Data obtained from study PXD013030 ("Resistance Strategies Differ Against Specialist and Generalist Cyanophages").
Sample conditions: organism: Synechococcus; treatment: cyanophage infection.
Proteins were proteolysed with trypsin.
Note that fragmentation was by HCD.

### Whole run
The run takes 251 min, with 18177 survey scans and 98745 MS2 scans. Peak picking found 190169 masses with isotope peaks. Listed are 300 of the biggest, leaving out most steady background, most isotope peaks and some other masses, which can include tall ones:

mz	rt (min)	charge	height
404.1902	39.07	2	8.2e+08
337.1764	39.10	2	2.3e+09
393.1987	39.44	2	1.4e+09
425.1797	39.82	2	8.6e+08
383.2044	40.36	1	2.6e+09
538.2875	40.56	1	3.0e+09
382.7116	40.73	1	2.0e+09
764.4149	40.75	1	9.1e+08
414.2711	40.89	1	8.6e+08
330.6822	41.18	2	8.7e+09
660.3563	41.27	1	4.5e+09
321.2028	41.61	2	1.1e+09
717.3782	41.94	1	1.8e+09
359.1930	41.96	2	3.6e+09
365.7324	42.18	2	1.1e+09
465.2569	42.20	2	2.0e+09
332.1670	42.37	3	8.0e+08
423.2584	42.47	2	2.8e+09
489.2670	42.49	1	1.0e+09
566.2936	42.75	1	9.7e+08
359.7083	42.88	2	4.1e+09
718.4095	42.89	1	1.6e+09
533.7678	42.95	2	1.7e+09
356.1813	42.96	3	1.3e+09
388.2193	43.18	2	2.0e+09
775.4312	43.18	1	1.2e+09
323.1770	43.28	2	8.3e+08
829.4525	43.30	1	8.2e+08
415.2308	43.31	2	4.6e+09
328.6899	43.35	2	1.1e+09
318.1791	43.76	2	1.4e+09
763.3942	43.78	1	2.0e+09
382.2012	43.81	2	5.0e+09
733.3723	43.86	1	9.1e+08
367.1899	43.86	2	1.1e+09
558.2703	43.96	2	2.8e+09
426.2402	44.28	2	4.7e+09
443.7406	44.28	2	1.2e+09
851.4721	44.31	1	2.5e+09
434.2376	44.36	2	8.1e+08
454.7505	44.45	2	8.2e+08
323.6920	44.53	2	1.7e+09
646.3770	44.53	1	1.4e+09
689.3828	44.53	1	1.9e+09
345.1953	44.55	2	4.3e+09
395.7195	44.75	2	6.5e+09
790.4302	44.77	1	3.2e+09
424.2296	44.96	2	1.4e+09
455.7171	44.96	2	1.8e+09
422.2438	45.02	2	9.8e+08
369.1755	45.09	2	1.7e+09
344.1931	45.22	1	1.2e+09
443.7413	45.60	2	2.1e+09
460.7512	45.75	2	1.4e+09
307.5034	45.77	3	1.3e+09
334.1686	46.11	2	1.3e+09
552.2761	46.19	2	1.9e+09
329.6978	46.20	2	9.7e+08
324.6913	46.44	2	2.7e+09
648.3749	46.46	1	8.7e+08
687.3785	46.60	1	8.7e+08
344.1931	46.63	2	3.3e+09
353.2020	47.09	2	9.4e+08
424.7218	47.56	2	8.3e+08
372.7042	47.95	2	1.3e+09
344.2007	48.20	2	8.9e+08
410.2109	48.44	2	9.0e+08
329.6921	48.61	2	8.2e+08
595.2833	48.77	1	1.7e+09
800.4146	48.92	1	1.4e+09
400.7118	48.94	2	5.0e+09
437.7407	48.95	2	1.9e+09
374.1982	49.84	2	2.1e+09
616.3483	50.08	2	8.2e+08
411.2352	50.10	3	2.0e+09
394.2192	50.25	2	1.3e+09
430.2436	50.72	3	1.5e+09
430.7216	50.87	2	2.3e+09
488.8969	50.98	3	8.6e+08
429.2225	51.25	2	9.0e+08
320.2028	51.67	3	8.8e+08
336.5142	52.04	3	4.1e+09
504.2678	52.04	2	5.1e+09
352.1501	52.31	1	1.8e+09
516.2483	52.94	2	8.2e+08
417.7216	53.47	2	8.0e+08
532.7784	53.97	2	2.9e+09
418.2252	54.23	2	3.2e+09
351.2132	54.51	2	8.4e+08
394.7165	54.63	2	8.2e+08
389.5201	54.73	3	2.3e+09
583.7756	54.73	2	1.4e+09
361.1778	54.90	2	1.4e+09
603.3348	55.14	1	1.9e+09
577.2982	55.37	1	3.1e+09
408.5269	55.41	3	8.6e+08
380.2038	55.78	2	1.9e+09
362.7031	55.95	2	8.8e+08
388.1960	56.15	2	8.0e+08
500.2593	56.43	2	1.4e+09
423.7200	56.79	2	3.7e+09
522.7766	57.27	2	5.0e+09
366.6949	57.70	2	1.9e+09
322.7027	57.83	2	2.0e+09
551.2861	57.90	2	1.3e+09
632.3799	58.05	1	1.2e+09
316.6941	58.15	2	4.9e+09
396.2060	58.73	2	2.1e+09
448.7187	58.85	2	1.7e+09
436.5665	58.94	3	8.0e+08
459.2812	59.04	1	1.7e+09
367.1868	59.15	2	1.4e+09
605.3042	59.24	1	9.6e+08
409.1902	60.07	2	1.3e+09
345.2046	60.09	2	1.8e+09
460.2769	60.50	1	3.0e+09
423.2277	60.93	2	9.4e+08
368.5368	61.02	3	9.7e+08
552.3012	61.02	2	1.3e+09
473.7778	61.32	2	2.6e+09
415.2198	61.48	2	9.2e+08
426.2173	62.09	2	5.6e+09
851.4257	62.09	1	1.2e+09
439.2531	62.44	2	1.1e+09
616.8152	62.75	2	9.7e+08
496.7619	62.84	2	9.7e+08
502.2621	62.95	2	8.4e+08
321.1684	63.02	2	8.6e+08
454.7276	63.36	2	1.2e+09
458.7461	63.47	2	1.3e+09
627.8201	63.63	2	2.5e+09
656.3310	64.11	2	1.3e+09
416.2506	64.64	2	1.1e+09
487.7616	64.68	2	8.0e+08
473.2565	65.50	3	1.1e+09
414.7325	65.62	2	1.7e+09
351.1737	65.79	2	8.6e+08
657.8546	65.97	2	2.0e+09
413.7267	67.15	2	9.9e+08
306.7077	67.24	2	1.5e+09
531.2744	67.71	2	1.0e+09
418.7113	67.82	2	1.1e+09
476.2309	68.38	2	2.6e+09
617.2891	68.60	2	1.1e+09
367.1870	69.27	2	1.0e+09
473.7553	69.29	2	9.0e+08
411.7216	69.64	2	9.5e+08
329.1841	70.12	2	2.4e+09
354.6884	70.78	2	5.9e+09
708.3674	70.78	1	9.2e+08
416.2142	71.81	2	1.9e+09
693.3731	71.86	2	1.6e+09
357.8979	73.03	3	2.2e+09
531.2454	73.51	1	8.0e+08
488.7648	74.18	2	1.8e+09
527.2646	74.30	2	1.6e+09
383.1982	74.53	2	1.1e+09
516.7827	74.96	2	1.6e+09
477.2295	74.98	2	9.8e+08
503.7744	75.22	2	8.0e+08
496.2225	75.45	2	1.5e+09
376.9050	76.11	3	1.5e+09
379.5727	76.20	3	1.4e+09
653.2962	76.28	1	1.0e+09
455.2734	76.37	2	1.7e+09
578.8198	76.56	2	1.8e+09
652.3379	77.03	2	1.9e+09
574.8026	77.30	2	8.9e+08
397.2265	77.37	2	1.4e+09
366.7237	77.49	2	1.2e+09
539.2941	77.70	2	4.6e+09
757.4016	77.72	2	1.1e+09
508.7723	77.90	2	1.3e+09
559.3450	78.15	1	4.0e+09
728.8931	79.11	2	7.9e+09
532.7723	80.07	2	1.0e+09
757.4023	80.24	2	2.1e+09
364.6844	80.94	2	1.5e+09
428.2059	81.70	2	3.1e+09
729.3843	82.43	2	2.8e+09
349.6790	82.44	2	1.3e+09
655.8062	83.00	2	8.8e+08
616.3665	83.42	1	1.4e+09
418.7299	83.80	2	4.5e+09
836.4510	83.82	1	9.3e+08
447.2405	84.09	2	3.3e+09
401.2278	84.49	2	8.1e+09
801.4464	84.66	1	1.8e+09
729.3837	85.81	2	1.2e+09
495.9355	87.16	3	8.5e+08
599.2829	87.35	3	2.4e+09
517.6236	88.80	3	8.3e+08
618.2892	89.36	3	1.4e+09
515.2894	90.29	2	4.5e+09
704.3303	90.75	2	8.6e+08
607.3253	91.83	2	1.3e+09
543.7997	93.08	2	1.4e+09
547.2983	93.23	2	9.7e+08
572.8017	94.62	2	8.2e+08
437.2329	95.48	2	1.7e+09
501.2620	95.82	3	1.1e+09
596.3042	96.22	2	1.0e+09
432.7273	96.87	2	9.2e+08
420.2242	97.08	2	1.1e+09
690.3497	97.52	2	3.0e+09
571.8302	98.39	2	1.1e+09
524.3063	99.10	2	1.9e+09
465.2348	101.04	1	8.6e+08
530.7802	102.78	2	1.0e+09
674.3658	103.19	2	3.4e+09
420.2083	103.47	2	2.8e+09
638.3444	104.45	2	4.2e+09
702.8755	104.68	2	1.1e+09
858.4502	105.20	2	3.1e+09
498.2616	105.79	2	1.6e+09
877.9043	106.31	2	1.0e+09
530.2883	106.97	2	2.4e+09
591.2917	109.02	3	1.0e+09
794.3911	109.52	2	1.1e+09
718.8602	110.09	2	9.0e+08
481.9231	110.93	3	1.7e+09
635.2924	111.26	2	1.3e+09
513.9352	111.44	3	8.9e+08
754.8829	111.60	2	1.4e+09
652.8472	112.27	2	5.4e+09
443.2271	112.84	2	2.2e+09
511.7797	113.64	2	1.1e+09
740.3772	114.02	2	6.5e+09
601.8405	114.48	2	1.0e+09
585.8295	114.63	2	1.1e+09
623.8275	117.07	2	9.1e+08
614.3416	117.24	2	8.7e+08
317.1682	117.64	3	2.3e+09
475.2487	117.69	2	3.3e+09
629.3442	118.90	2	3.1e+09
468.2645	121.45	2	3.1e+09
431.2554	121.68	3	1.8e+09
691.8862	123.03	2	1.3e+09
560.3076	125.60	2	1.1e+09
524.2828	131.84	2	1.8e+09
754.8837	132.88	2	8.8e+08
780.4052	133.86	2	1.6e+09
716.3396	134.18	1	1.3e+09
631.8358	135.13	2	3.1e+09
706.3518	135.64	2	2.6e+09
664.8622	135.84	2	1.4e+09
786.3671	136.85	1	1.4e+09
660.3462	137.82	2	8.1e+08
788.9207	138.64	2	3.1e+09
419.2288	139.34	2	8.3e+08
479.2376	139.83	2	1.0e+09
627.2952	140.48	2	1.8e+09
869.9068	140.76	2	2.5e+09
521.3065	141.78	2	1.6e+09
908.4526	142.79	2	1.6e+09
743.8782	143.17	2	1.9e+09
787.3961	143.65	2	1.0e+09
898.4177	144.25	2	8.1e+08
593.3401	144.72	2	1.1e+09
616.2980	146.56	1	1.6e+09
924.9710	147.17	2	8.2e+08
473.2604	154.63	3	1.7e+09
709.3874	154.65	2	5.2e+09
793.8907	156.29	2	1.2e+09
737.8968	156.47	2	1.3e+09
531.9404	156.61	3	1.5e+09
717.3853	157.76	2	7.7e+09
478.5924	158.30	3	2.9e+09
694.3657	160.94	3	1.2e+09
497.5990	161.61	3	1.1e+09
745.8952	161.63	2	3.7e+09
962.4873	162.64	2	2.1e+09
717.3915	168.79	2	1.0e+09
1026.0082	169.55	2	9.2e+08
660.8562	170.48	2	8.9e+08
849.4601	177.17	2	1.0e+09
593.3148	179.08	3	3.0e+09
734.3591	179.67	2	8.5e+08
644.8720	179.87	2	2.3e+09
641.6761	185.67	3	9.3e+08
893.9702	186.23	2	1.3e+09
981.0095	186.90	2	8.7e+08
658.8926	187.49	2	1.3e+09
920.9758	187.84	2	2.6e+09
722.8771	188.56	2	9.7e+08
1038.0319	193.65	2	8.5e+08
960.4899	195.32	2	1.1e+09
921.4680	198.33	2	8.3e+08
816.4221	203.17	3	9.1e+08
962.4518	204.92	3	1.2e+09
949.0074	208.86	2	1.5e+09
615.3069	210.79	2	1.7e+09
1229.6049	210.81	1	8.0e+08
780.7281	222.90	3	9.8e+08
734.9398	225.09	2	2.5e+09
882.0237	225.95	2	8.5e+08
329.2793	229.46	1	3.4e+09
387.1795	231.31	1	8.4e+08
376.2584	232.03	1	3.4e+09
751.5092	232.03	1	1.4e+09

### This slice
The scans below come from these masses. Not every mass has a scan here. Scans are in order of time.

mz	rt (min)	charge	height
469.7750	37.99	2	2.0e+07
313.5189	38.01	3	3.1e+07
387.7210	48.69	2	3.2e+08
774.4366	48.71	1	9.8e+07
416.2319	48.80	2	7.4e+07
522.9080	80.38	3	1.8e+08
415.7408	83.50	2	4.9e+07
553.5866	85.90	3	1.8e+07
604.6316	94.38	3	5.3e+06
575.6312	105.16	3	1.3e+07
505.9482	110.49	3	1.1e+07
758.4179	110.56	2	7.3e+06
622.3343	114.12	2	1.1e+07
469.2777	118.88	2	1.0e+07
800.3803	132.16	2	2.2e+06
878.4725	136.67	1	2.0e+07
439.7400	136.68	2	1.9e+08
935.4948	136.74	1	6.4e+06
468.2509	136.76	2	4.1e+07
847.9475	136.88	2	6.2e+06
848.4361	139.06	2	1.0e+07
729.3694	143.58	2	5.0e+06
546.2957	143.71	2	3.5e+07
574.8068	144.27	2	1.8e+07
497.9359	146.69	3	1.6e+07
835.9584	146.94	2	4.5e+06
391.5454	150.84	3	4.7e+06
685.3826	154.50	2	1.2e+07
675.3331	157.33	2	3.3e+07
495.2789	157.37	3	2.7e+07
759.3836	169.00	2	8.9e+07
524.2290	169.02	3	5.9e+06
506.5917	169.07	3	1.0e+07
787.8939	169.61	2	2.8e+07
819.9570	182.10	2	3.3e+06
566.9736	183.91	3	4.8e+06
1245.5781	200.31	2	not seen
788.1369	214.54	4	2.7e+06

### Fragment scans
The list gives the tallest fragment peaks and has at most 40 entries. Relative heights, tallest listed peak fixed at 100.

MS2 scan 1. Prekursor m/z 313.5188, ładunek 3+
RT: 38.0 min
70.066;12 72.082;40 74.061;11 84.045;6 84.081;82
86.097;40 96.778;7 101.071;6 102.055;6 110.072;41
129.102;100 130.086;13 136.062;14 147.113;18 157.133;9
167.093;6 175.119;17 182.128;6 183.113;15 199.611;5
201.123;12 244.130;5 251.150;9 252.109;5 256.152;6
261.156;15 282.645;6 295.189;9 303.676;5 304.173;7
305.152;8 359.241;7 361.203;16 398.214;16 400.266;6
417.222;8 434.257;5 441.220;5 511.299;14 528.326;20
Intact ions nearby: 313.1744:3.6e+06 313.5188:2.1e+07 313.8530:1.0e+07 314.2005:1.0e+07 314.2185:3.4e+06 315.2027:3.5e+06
Ions assigned: 147.113 = y1; 74.061 = y1++; 261.156 = y2; 398.214 = y3; 199.611 = y3++; 511.299 = y4; 256.152 = y4++; 434.257 = y7++; 129.102 = y1-H2O; 130.086 = y1-NH3; 244.130 = y2-NH3; 361.203 = y6-H2O++; 182.128 = b2-H2O; 183.113 = b2-NH3; 251.150 = LH internal; 252.109 = HN internal; 72.082 = imm V; 84.045 = imm E-H2O; 84.081 = imm K-NH3; 86.097 = imm L/I; 102.055 = imm E; 110.072 = imm H
Sequence: AKEVLHNK, secure

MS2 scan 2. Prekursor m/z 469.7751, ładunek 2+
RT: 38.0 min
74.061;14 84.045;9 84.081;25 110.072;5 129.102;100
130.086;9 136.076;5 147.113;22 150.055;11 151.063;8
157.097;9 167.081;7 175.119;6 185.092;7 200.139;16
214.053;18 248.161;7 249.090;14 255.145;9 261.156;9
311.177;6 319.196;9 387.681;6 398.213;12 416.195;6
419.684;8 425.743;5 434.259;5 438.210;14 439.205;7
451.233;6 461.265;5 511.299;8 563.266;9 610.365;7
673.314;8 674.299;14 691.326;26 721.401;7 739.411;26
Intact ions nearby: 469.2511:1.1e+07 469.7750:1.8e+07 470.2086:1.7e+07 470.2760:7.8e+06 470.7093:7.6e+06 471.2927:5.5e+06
The same neutral mass as scan 1, in a different charge state and at about the same time. The peaks in common include that scan's y1, y2, y3, y4 and y7++.
Ions assigned: 147.113 = y1; 261.156 = y2; 398.213 = y3; 511.299 = y4; 610.365 = y5; 739.411 = y6; 434.259 = y7++; 200.139 = b2; 129.102 = y1-H2O; 130.086 = y1-NH3; 721.401 = y6-H2O; 425.743 = y7-NH3++; 461.265 = p-NH3++; 84.045 = imm E-H2O; 84.081 = imm K-NH3; 110.072 = imm H
Sequence: AKEVLHNK, secure

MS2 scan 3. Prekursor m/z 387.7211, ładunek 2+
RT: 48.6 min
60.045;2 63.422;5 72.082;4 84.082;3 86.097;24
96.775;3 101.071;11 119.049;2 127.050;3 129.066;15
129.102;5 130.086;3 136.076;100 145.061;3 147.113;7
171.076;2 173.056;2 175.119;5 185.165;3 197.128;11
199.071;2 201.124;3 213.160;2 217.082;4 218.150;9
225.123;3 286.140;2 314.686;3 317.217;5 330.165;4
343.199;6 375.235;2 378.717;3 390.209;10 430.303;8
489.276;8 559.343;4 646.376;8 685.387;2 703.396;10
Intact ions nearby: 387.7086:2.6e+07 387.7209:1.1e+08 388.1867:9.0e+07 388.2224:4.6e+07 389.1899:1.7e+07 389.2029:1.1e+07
Ions assigned: 147.113 = y1; 218.150 = y2; 317.217 = y3; 430.303 = y4; 559.343 = y5; 646.376 = y6; 703.396 = y7; 129.066 = b2; 129.102 = y1-H2O; 130.086 = y1-NH3; 201.124 = y2-NH3; 314.686 = y6-H2O++; 685.387 = y7-H2O; 343.199 = y7-H2O++; 101.071 = a2; 378.717 = p-H2O++; 127.050 = GS-H2O internal; 145.061 = GS internal; 185.165 = LV-CO internal; 199.071 = SE-H2O internal; 213.160 = LV internal; 217.082 = SE internal; 330.165 = SEL internal; 60.045 = imm S; 72.082 = imm V; 84.082 = imm K-NH3; 86.097 = imm L/I
Sequence: AGSELVAK, secure

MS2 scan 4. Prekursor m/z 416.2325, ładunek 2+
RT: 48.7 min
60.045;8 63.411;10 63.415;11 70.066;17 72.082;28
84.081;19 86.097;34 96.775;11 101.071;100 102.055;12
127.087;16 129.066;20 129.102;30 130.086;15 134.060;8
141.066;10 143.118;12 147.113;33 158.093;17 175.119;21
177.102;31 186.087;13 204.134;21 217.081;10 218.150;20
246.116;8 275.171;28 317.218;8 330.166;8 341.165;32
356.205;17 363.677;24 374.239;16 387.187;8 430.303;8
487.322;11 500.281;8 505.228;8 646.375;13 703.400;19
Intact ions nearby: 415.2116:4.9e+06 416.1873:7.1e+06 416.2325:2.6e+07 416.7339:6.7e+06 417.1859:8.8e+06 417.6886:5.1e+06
Compared with scan 3, this peptide measures about 57.02 Da heavier. Recurring here: that scan's y1, y2, y3, y4, y6 and y7. Shifted by that mass: scan 3's b2 to 186.087.
Ions assigned: 147.113 = y1; 218.150 = y2; 317.218 = y3; 430.303 = y4; 646.375 = y6; 703.400 = y7; 129.066 = b1; 186.087 = b2; 129.102 = y1-H2O; 130.086 = y1-NH3; 101.071 = a1; 158.093 = a2; 217.081 = SE internal; 330.166 = SEL internal; 387.187 = GSEL internal; 60.045 = imm S; 72.082 = imm V; 84.081 = imm K-NH3; 86.097 = imm L/I; 102.055 = imm E
Sequence: [Carbamidomethyl]-AGSELVAK, favoured

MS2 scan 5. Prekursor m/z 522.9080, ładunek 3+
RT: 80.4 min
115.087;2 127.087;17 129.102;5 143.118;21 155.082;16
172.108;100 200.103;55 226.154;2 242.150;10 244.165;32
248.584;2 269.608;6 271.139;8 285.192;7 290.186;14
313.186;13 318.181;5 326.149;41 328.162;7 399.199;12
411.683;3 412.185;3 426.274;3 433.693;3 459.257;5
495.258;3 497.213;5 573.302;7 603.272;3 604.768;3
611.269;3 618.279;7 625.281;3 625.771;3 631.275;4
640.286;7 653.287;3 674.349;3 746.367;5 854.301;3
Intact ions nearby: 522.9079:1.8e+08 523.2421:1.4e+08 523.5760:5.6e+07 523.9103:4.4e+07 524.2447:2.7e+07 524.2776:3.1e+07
Ions assigned: -
Sequence: not identified

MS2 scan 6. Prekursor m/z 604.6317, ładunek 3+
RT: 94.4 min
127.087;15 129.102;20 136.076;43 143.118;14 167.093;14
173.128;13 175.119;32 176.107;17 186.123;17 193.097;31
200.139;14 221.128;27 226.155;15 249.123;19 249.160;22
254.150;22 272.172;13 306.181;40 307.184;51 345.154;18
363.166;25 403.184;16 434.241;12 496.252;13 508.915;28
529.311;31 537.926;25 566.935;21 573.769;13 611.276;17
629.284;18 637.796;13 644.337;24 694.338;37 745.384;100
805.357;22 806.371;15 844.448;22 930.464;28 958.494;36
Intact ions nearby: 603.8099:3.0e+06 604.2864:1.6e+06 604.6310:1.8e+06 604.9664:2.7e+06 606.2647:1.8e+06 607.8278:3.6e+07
Ions assigned: 175.119 = y1; 496.252 = y4; 611.276 = y5; 805.357 = y6; 403.184 = y6++; 573.769 = y9++; 637.796 = y10++; 694.338 = y11++; 508.915 = y12+++; 806.371 = y13++; 537.926 = y13+++; 566.935 = y14+++; 629.284 = y10-NH3++; 173.128 = a2
Sequence: LSSHLQNNIH[Carbamidomethyl]DFSSR, probable

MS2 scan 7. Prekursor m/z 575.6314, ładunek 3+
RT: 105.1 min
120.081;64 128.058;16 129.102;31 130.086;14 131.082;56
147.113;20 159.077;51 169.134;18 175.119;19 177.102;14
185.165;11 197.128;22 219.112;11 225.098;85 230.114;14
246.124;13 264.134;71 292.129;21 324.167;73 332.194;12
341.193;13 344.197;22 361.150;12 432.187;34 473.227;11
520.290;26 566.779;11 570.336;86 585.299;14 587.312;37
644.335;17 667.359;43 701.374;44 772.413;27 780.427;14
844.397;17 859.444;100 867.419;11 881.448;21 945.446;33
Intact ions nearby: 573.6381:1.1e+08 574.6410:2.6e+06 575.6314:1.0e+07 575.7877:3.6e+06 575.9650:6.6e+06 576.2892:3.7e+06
Ions assigned: 147.113 = y1; 341.193 = y3; 844.397 = y7; 945.446 = y8; 473.227 = y8++; 225.098 = b2; 324.167 = b3; 520.290 = b5; 667.359 = b6; 129.102 = y1-H2O; 130.086 = y1-NH3; 881.448 = y8-CH4SO; 344.197 = PVF internal; 120.081 = imm F
Sequence: SHVPVFITEQM[Oxidation]VGHK, secure

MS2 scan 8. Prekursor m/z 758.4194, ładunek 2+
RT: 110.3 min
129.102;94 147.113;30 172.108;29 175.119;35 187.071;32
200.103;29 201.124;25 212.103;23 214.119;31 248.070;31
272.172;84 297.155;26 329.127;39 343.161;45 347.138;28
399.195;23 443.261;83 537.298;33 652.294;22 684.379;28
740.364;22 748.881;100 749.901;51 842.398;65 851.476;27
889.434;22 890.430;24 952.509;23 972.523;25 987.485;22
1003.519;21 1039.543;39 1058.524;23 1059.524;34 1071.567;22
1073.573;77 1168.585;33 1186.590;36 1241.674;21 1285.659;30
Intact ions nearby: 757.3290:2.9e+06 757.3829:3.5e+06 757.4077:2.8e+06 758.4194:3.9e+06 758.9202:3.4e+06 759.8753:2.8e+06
Ions assigned: 147.113 = y1; 443.261 = y4; 972.523 = b8; 1073.573 = b9; 1241.674 = b11; 129.102 = y1-H2O; 749.901 = p-NH3++; 297.155 = PAQ internal
Sequence: RQEIFQGLTPAQK, probable

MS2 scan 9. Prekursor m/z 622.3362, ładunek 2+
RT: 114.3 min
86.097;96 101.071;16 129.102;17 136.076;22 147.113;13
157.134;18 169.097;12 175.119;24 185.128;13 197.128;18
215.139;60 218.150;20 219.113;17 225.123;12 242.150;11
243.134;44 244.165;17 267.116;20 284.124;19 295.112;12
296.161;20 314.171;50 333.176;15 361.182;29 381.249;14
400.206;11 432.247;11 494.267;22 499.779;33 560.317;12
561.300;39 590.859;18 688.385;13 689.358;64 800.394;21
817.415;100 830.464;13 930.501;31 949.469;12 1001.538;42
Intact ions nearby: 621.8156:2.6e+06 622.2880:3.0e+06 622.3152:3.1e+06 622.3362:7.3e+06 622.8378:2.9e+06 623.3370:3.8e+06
Ions assigned: 175.119 = y1; 361.182 = y3; 561.300 = y5; 689.358 = y6; 817.415 = y7; 930.501 = y8; 1001.538 = y9; 243.134 = b2; 314.171 = b3; 800.394 = y7-NH3; 400.206 = y7-H2O++; 225.123 = b2-H2O; 296.161 = b3-H2O; 215.139 = a2; 157.134 = LA-CO internal; 185.128 = LA internal; 242.150 = IQ internal; 86.097 = imm L/I; 101.071 = imm Q
Sequence: ELAIQQSIGER, secure

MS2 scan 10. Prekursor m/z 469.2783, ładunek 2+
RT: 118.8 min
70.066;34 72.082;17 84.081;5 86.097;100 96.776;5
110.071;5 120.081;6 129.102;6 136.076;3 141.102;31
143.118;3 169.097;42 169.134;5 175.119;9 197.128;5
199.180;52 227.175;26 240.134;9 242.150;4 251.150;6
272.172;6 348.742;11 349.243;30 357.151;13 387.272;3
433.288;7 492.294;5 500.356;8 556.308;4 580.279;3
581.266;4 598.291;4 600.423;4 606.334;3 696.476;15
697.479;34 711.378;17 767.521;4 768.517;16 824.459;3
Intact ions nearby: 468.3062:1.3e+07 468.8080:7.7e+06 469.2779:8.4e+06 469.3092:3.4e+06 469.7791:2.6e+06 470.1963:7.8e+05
Ions assigned: 357.151 = y3; 598.291 = y5; 711.378 = y6; 824.459 = y7; 227.175 = b2; 580.279 = y5-H2O; 581.266 = y5-NH3; 199.180 = a2; 492.294 = LQLH internal; 86.097 = imm L/I; 110.071 = imm H
Sequence: LLLQLHNS, secure

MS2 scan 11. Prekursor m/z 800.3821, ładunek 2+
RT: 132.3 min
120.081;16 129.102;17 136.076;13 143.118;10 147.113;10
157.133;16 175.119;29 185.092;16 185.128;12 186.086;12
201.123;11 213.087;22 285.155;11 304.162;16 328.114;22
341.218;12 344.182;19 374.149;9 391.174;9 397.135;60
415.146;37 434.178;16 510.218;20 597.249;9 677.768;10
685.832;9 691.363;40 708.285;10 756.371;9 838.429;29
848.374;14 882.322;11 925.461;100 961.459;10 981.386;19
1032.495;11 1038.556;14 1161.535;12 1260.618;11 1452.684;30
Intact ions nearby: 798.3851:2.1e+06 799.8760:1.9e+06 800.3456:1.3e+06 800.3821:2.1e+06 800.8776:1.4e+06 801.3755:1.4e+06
Ions assigned: -
Sequence: no reliable match

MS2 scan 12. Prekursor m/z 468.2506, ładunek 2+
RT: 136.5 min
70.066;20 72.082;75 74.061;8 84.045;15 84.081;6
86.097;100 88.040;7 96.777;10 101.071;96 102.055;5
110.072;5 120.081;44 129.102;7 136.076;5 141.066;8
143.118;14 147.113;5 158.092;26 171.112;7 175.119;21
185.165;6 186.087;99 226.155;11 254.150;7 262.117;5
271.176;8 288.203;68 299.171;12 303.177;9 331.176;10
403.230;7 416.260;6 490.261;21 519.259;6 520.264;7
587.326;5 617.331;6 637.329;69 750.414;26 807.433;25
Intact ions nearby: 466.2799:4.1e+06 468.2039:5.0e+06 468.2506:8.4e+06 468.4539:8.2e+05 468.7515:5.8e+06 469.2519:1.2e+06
Ions assigned: 175.119 = y1; 288.203 = y2; 403.230 = y3; 490.261 = y4; 637.329 = y5; 750.414 = y6; 807.433 = y7; 186.087 = b2; 299.171 = b3; 101.071 = a1; 158.092 = a2; 271.176 = a3; 143.118 = GI-CO internal; 171.112 = GI internal; 86.097 = imm L/I; 88.040 = imm D; 120.081 = imm F
Sequence: [Carbamidomethyl]-AGIFSDLR, probable

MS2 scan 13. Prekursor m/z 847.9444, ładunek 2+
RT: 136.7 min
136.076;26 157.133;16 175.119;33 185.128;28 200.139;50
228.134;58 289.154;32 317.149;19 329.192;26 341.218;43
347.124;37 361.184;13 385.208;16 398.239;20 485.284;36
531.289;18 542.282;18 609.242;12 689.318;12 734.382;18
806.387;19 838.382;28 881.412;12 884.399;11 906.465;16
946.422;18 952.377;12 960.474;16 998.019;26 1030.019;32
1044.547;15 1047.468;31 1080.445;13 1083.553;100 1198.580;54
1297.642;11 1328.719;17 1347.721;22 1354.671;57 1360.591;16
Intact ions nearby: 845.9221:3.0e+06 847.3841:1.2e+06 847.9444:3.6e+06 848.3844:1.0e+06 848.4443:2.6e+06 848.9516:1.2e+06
Ions assigned: 175.119 = y1; 361.184 = y3; 531.289 = y5; 1083.553 = y11; 542.282 = y11++; 1198.580 = y12; 1297.642 = y13; 1354.671 = y14; 734.382 = y15++; 228.134 = b2; 341.218 = b3; 398.239 = b4; 200.139 = a2; 385.208 = IGVD internal
Sequence: NLIGVDPNNGAVAVADR, secure

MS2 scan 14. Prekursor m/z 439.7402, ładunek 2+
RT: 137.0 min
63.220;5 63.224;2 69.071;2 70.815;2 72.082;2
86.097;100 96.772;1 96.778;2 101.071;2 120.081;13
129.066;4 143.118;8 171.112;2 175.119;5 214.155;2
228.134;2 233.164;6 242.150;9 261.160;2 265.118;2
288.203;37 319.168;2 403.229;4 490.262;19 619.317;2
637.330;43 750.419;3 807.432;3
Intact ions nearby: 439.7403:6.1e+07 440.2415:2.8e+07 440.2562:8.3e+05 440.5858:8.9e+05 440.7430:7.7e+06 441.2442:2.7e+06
Compared with scan 12, the neutral mass is about 57.02 Da lighter. The peaks in common include scan 12's y1, y2, y3, y4, y5, y6 and y7. Moved by the same mass: scan 12's b2 to 129.066, b3 to 242.150.
Ions assigned: 175.119 = y1; 288.203 = y2; 403.229 = y3; 490.262 = y4; 637.330 = y5; 319.168 = y5++; 750.419 = y6; 807.432 = y7; 129.066 = b2; 242.150 = b3; 619.317 = y5-H2O; 101.071 = a2; 214.155 = a3; 143.118 = GI-CO internal; 171.112 = GI internal; 233.164 = IF-CO internal; 261.160 = IF internal; 86.097 = imm L/I; 120.081 = imm F
Sequence: AGIFSDLR, secure

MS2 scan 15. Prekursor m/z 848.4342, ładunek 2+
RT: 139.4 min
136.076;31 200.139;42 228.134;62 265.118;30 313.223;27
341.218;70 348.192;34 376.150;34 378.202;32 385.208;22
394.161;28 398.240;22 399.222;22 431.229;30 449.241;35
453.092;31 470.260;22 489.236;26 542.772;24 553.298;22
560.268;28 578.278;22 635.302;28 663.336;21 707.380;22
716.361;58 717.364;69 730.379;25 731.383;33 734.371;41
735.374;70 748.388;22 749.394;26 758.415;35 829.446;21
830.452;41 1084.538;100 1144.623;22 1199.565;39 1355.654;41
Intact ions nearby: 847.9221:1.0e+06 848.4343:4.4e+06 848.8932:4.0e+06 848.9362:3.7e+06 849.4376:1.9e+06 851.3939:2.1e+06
Compared with scan 13, this peptide measures about 0.98 Da heavier. Shared peaks include scan 13's b2, b3 and b4. Moved by the same mass, divided by the ion's charge: that scan's y11 to 1084.538, y11++ to 542.772, y12 to 1199.565, y14 to 1355.654.
Ions assigned: 758.415 = y8; 1084.538 = y11; 542.772 = y11++; 1199.565 = y12; 1355.654 = y14; 228.134 = b2; 341.218 = b3; 398.240 = b4; 200.139 = a2; 313.223 = a3; 385.208 = IGVD internal
Sequence: NLIGVDPNN[Deamidated]GAVAVADR, probable

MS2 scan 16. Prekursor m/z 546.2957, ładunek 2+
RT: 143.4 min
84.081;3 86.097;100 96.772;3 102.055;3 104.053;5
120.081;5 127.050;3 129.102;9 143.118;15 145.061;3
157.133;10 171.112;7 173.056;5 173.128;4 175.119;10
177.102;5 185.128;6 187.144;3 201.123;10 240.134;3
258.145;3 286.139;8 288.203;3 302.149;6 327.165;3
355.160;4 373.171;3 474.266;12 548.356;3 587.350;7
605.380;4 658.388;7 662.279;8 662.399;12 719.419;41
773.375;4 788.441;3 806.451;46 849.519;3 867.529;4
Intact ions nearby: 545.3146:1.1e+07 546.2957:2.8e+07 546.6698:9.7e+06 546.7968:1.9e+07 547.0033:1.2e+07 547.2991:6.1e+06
Ions assigned: 175.119 = y1; 288.203 = y2; 548.356 = y4; 605.380 = y5; 662.399 = y6; 719.419 = y7; 806.451 = y8; 173.056 = b2; 286.139 = b3; 373.171 = b4; 788.441 = y8-H2O; 355.160 = b4-H2O; 145.061 = a2; 258.145 = a3; 173.128 = LS-CO internal; 201.123 = LS internal; 86.097 = imm L/I; 120.081 = imm F
Sequence: GDLSGGGFLIR, secure

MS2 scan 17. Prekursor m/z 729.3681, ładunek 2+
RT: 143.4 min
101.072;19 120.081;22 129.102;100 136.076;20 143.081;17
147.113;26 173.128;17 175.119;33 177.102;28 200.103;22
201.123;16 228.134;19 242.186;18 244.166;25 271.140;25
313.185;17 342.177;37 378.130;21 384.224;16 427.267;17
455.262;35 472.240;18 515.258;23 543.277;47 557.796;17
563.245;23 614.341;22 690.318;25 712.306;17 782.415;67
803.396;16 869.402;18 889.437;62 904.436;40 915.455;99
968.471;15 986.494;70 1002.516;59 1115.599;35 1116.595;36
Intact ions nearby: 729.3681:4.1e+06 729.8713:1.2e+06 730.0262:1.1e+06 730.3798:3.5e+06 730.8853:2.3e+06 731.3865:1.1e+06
Ions assigned: 147.113 = y1; 915.455 = y8; 986.494 = y9; 557.796 = y10++; 614.341 = y11++; 472.240 = b4; 543.277 = b5; 129.102 = y1-H2O; 201.123 = y2-NH3
Sequence: N[Deamidated]DLKAPWEDVAAK, probable

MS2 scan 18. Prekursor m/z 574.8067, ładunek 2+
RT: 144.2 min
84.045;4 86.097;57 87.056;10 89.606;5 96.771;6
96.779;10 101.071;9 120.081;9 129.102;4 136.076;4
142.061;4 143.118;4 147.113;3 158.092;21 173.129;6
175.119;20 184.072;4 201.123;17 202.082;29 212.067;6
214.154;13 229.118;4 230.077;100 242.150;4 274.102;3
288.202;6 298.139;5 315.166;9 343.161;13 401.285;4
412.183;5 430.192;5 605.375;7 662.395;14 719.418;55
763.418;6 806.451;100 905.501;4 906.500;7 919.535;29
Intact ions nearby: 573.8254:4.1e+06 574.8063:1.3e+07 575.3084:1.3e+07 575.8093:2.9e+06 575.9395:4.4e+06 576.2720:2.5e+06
Relative to scan 16, this peptide measures about 57.02 Da heavier. Recurring here: that scan's y1, y2, y5, y6, y7 and y8. Shifted by that mass: that scan's b2 to 230.077, b3 to 343.161, b4 to 430.192.
Ions assigned: 175.119 = y1; 288.202 = y2; 401.285 = y3; 605.375 = y5; 662.395 = y6; 719.418 = y7; 806.451 = y8; 919.535 = y9; 230.077 = b2; 343.161 = b3; 430.192 = b4; 158.092 = y1-NH3; 212.067 = b2-H2O; 412.183 = b4-H2O; 87.056 = a1; 202.082 = a2; 315.166 = a3; 173.129 = LS-CO internal; 201.123 = LS internal; 229.118 = DL internal; 86.097 = imm L/I; 120.081 = imm F
Sequence: [Carbamidomethyl]-GDLSGGGFLIR, uncertain / GD[Carbamidomethyl]LSGGGFLIR, outside chance
Same sequence; the site is what is uncertain.

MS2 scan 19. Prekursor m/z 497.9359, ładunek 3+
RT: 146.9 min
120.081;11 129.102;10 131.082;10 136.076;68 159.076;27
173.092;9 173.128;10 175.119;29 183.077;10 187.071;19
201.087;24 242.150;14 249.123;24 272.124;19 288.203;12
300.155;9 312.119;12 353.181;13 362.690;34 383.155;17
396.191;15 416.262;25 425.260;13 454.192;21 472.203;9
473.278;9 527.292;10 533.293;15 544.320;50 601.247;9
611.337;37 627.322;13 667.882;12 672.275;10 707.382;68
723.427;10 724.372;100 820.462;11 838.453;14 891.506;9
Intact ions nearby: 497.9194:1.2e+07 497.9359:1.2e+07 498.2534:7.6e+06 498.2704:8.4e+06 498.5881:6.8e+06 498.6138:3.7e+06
Ions assigned: 175.119 = y1; 425.260 = y3; 627.322 = y5; 724.372 = y6; 362.690 = y6++; 187.071 = b2; 300.155 = b3; 159.076 = a2
Sequence: DALQQLVPSDLHR, secure
Likely interfering peptide: EAEAAEALYQQIR [z=3] - 201.087 = b2; 288.203 = y2; 416.262 = y3; 472.203 = b5; 544.320 = y4; 601.247 = b6; 707.382 = y5; 820.462 = y6; 891.506 = y7

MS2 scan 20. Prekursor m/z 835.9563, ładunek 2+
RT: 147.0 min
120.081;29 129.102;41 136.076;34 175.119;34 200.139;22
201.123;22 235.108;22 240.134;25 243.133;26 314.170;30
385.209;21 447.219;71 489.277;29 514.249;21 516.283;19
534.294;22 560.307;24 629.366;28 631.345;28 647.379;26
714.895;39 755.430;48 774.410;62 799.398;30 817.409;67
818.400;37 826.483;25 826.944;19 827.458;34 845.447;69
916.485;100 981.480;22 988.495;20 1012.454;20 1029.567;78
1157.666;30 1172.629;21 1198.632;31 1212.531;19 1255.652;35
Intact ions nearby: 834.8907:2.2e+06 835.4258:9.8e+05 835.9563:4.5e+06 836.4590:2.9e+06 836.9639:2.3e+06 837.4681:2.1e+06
Ions assigned: 175.119 = y1; 489.277 = y4; 774.410 = y7; 845.447 = y8; 916.485 = y9; 1029.567 = y10; 1157.666 = y11; 714.895 = y14++; 243.133 = b2; 314.170 = b3; 385.209 = b4; 514.249 = b5; 755.430 = b7; 826.944 = p-H2O++; 201.123 = VT internal
Sequence: LEAAEKLAAGLDNVTR, secure

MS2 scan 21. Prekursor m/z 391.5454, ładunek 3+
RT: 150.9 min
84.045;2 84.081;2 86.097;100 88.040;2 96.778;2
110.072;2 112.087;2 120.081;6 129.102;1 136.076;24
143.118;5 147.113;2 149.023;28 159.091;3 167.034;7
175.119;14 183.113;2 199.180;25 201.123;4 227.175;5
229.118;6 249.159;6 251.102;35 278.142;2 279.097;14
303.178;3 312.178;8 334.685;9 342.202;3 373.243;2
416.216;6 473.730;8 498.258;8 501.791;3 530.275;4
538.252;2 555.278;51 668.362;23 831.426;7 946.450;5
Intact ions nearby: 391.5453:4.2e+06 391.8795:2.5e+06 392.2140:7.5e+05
Ions assigned: 175.119 = y1; 312.178 = y2; 498.258 = y3; 555.278 = y4; 278.142 = y4++; 668.362 = y5; 334.685 = y5++; 831.426 = y6; 416.216 = y6++; 946.450 = y7; 473.730 = y7++; 530.275 = y8++; 227.175 = b2; 342.202 = b3; 538.252 = y4-NH3; 199.180 = a2; 201.123 = LD-CO internal; 229.118 = LD internal; 251.102 = DY-CO internal; 279.097 = DY internal; 86.097 = imm L/I; 88.040 = imm D; 110.072 = imm H; 112.087 = imm R-NH3; 136.076 = imm Y; 159.091 = imm W
Sequence: LLDYLGWHR, secure

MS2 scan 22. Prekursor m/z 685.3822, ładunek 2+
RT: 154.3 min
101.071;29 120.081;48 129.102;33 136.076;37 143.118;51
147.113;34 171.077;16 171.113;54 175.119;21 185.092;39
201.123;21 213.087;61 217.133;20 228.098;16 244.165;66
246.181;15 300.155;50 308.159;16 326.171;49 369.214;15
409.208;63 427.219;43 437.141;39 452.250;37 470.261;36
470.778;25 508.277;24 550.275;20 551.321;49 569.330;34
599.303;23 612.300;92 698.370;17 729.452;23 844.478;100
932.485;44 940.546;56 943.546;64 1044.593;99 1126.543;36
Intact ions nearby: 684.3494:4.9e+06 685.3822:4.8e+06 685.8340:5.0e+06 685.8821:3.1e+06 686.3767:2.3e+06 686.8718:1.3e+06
Ions assigned: 147.113 = y1; 246.181 = y2; 729.452 = y7; 844.478 = y8; 943.546 = y9; 1044.593 = y10; 213.087 = b2; 326.171 = b3; 427.219 = b4; 129.102 = y1-H2O; 308.159 = b3-H2O; 409.208 = b4-H2O; 508.277 = b5-H2O; 185.092 = a2
Sequence: DPITVN[Deamidated]GDVLVVK, secure

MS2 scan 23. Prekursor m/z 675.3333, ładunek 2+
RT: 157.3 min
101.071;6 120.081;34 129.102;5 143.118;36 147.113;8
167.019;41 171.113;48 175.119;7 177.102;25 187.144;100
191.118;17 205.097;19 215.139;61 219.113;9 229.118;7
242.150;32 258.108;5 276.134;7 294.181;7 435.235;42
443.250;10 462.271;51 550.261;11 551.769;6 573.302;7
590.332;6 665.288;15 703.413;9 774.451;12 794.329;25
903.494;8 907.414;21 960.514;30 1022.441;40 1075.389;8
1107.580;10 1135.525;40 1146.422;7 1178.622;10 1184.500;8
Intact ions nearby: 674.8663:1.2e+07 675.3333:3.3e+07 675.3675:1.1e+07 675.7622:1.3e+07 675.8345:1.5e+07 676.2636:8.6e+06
Ions assigned: 175.119 = y1; 435.235 = y3; 550.261 = y4; 665.288 = y5; 794.329 = y6; 907.414 = y7; 1022.441 = y8; 1135.525 = y9; 215.139 = b2; 443.250 = b4; 187.144 = a2; 229.118 = LD internal
Sequence: TLLDLEDDPYR, secure
Likely interfering peptide: AVAFGEALQPAFK [z=2] - 147.113 = y1; 171.113 = b2; 242.150 = b3; 294.181 = y2; 462.271 = y4; 590.332 = y5; 703.413 = y6; 774.451 = y7; 903.494 = y8; 960.514 = y9; 1107.580 = y10; 1178.622 = y11

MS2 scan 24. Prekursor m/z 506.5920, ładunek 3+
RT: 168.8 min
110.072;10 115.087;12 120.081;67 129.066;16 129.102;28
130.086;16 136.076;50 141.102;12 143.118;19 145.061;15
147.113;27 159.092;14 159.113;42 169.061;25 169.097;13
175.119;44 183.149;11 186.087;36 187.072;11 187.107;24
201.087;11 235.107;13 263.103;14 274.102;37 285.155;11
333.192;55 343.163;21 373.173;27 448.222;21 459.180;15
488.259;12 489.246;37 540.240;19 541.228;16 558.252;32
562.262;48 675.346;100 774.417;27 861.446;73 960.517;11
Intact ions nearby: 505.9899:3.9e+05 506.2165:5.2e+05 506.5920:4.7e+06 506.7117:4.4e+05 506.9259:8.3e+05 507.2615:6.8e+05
Ions assigned: 147.113 = y1; 333.192 = y2; 448.222 = y3; 562.262 = y4; 675.346 = y5; 774.417 = y6; 861.446 = y7; 960.517 = y8; 186.087 = b2; 459.180 = b5; 558.252 = b6; 129.102 = y1-H2O; 130.086 = y1-NH3; 169.061 = b2-NH3; 540.240 = b6-H2O; 541.228 = b6-NH3; 145.061 = SG internal; 159.113 = VS-CO internal; 169.097 = VS-H2O internal; 187.072 = GE internal; 187.107 = VS internal; 274.102 = SGE internal; 343.163 = LND internal; 373.173 = SGEV internal; 159.092 = imm W
Sequence: GQSGEVVSVLNDWK, secure

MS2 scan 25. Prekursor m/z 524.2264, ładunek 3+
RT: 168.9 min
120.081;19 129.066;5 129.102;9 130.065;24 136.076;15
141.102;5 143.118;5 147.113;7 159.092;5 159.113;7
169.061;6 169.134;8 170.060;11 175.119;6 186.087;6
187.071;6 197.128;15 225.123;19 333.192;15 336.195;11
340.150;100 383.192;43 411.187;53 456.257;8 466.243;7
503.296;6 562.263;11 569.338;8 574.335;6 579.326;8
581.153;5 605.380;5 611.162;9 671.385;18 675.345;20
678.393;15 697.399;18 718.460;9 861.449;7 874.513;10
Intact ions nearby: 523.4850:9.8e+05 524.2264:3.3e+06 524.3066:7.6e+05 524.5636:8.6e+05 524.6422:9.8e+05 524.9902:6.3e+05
Ions assigned: 147.113 = y1; 333.192 = y2; 562.263 = y4; 675.345 = y5; 861.449 = y7; 186.087 = b2; 611.162 = b6; 129.102 = y1-H2O; 169.061 = b2-NH3; 159.092 = imm W
Sequence: GQSGEVVSVLNDWK with an iron(III) ion in place of three protons (+52.911 Da); the site is not settled, uncertain

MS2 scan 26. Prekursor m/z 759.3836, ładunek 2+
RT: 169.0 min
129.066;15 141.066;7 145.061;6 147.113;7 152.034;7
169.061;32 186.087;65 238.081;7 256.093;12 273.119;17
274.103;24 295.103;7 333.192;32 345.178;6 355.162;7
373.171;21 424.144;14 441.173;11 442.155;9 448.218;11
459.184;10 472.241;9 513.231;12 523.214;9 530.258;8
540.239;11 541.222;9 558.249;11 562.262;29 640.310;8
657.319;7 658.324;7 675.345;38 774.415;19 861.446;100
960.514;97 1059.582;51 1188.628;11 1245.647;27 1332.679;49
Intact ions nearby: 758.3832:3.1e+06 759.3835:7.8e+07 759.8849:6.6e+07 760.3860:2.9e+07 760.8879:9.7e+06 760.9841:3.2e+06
The same neutral mass as scan 24, in a different charge state and at about the same time. The peaks in common include scan 24's y1, y2, y3, y4, y5, y6, y7 and y8.
Ions assigned: 147.113 = y1; 333.192 = y2; 448.218 = y3; 562.262 = y4; 675.345 = y5; 774.415 = y6; 861.446 = y7; 960.514 = y8; 1059.582 = y9; 1188.628 = y10; 1245.647 = y11; 1332.679 = y12; 186.087 = b2; 273.119 = b3; 459.184 = b5; 558.249 = b6; 657.319 = b7; 658.324 = y5-NH3; 169.061 = b2-NH3; 256.093 = b3-NH3; 441.173 = b5-H2O; 442.155 = b5-NH3; 540.239 = b6-H2O; 541.222 = b6-NH3; 530.258 = a6; 145.061 = SG internal; 274.103 = SGE internal; 373.171 = SGEV internal
Sequence: GQSGEVVSVLNDWK, secure

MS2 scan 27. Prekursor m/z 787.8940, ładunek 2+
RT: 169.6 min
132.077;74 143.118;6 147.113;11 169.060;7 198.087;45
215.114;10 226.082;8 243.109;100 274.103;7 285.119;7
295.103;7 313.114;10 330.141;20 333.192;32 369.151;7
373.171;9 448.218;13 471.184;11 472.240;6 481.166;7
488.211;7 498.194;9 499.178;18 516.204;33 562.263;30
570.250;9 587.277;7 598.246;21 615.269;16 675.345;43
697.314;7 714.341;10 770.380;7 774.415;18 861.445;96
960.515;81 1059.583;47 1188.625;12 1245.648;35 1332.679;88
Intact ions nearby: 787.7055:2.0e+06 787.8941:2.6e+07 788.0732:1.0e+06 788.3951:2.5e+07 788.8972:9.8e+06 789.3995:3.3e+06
Ions assigned: -
Sequence: none found

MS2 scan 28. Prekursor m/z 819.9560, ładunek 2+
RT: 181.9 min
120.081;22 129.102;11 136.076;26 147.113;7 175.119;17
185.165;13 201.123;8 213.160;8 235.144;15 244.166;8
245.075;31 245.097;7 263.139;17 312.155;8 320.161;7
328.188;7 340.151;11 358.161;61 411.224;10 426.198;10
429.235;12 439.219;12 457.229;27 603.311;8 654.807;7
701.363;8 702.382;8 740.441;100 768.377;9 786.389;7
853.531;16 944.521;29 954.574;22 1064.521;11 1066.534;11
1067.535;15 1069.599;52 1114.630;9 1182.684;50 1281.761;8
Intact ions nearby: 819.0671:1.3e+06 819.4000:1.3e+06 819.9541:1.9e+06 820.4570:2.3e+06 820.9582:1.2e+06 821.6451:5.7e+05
Ions assigned: 175.119 = y1; 740.441 = y6; 853.531 = y7; 954.574 = y8; 1069.599 = y9; 1182.684 = y10; 1281.761 = y11; 245.075 = b2; 358.161 = b3; 457.229 = b4; 786.389 = b7; 340.151 = b3-H2O; 439.219 = b4-H2O; 768.377 = b7-H2O; 429.235 = a4; 185.165 = LV-CO internal; 213.160 = LV internal; 328.188 = DLV internal
Sequence: EDLVIDTLPVQQLR, secure

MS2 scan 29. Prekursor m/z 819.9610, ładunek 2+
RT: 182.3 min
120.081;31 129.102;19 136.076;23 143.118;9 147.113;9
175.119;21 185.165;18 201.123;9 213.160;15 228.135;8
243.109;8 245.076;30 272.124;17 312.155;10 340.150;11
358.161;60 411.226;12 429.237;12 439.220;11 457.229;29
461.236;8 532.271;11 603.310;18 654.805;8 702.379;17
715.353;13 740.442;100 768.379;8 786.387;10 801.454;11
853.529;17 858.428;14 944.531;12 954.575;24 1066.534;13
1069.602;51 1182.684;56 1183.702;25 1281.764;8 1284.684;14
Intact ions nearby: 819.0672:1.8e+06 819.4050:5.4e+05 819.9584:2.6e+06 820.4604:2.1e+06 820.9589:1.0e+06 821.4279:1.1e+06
Same precursor as scan 28 and at about the same time. The peaks in common include scan 28's b7, y1, y6, y7, y8, y9, y10 and y11.
Ions assigned: 175.119 = y1; 740.442 = y6; 853.529 = y7; 954.575 = y8; 1069.602 = y9; 1182.684 = y10; 1281.764 = y11; 245.076 = b2; 358.161 = b3; 457.229 = b4; 786.387 = b7; 340.150 = b3-H2O; 439.220 = b4-H2O; 768.379 = b7-H2O; 429.237 = a4; 185.165 = LV-CO internal; 213.160 = LV internal; 228.135 = VQ internal
Sequence: EDLVIDTLPVQQLR, secure

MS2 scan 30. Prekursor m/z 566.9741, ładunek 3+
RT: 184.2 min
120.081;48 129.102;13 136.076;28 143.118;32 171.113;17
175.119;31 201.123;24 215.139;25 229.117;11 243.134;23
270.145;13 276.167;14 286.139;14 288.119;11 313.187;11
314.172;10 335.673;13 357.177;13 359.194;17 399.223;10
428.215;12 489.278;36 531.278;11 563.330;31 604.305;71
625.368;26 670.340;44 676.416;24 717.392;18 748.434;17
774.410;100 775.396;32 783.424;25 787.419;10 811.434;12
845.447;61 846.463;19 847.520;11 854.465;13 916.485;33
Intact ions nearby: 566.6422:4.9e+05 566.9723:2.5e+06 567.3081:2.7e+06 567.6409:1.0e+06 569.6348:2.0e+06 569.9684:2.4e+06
Compared with scan 20, this peptide measures about 28.00 Da heavier. Recurring here: scan 20's b2, b3, y1, y4, y7, y8 and y9. Moved by the same mass: scan 20's b7 to 783.424.
Ions assigned: 175.119 = y1; 276.167 = y2; 489.278 = y4; 604.305 = y5; 717.392 = y6; 359.194 = y6++; 774.410 = y7; 845.447 = y8; 916.485 = y9; 243.134 = b2; 314.172 = b3; 670.340 = b6; 335.673 = b6++; 783.424 = b7; 854.465 = b8; 215.139 = a2; 143.118 = GL-CO internal; 171.113 = GL internal; 201.123 = VT internal; 229.117 = LD internal; 286.139 = EK[Formyl] internal; 313.187 = LAAG internal; 357.177 = AEK[Formyl] internal; 399.223 = EK[Formyl]L internal; 428.215 = AAEK[Formyl] internal
Sequence: LEAAEK[Formyl]LAAGLDNVTR, probable

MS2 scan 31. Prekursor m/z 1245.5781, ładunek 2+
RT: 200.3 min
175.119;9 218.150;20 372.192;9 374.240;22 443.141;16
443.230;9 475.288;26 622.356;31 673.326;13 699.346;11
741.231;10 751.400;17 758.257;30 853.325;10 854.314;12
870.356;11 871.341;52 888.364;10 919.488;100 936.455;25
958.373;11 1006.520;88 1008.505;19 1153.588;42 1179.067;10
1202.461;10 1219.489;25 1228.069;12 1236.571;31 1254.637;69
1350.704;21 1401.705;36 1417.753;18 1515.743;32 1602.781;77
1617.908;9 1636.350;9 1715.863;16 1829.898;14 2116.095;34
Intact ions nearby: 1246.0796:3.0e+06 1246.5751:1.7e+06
Ions assigned: 218.150 = y2; 374.240 = y4; 475.288 = y5; 622.356 = y6; 751.400 = y7; 919.488 = y9; 1006.520 = y10; 1153.588 = y11; 1254.637 = y12; 1401.705 = y13; 1515.743 = y14; 1602.781 = y15; 1715.863 = y16; 1829.898 = y17; 888.364 = b8; 443.141 = b4-NH3; 758.257 = b7-NH3; 870.356 = b8-H2O; 871.341 = b8-NH3; 958.373 = b9-NH3; 1219.489 = b11-NH3; 1236.571 = p-H2O++
Sequence: QDDTSNNLSNFTFSPAEFTGVAK, secure

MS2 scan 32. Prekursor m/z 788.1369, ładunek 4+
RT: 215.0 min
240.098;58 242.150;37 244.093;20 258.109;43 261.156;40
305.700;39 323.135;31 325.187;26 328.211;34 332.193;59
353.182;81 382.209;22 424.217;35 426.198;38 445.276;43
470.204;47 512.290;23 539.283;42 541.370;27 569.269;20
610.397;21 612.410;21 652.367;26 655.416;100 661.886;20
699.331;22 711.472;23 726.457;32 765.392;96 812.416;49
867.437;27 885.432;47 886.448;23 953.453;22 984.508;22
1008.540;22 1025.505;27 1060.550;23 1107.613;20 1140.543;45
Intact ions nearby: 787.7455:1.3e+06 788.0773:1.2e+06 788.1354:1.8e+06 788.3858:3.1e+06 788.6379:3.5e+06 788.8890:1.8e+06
Ions assigned: -
Sequence: unidentified

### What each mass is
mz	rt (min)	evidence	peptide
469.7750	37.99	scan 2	AKEVLHNK
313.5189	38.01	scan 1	AKEVLHNK
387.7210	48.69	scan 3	AGSELVAK
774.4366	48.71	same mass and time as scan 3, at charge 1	AGSELVAK
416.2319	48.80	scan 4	[Carbamidomethyl]-AGSELVAK (uncertain)
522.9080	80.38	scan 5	unlabelled
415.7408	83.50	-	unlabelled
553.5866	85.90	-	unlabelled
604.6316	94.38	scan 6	LSSHLQNNIH[Carbamidomethyl]DFSSR
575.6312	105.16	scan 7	SHVPVFITEQM[Oxidation]VGHK
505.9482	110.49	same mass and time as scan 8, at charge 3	RQEIFQGLTPAQK
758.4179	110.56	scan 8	RQEIFQGLTPAQK
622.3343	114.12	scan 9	ELAIQQSIGER
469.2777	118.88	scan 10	LLLQLHNS
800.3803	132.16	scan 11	unlabelled
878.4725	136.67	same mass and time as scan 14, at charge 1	AGIFSDLR
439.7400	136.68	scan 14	AGIFSDLR
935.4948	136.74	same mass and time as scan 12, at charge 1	[Carbamidomethyl]-AGIFSDLR
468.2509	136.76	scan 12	[Carbamidomethyl]-AGIFSDLR
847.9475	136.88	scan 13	NLIGVDPNNGAVAVADR
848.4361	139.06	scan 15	NLIGVDPNN[Deamidated]GAVAVADR
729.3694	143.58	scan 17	N[Deamidated]DLKAPWEDVAAK
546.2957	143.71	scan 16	GDLSGGGFLIR
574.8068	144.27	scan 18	[Carbamidomethyl]-GDLSGGGFLIR (uncertain)
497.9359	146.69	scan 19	DALQQLVPSDLHR
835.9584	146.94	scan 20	LEAAEKLAAGLDNVTR
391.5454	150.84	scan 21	LLDYLGWHR
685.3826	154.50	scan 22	DPITVN[Deamidated]GDVLVVK
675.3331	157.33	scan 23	TLLDLEDDPYR
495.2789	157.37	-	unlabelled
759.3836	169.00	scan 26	GQSGEVVSVLNDWK
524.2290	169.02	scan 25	GQSGEVVSVLNDWK + an iron(III) ion in place of three protons (+52.911 Da) (site open) (only a guess)
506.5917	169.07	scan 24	GQSGEVVSVLNDWK
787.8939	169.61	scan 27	unlabelled
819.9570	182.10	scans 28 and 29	EDLVIDTLPVQQLR
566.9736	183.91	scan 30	LEAAEK[Formyl]LAAGLDNVTR
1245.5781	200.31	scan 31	QDDTSNNLSNFTFSPAEFTGVAK
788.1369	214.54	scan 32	unlabelled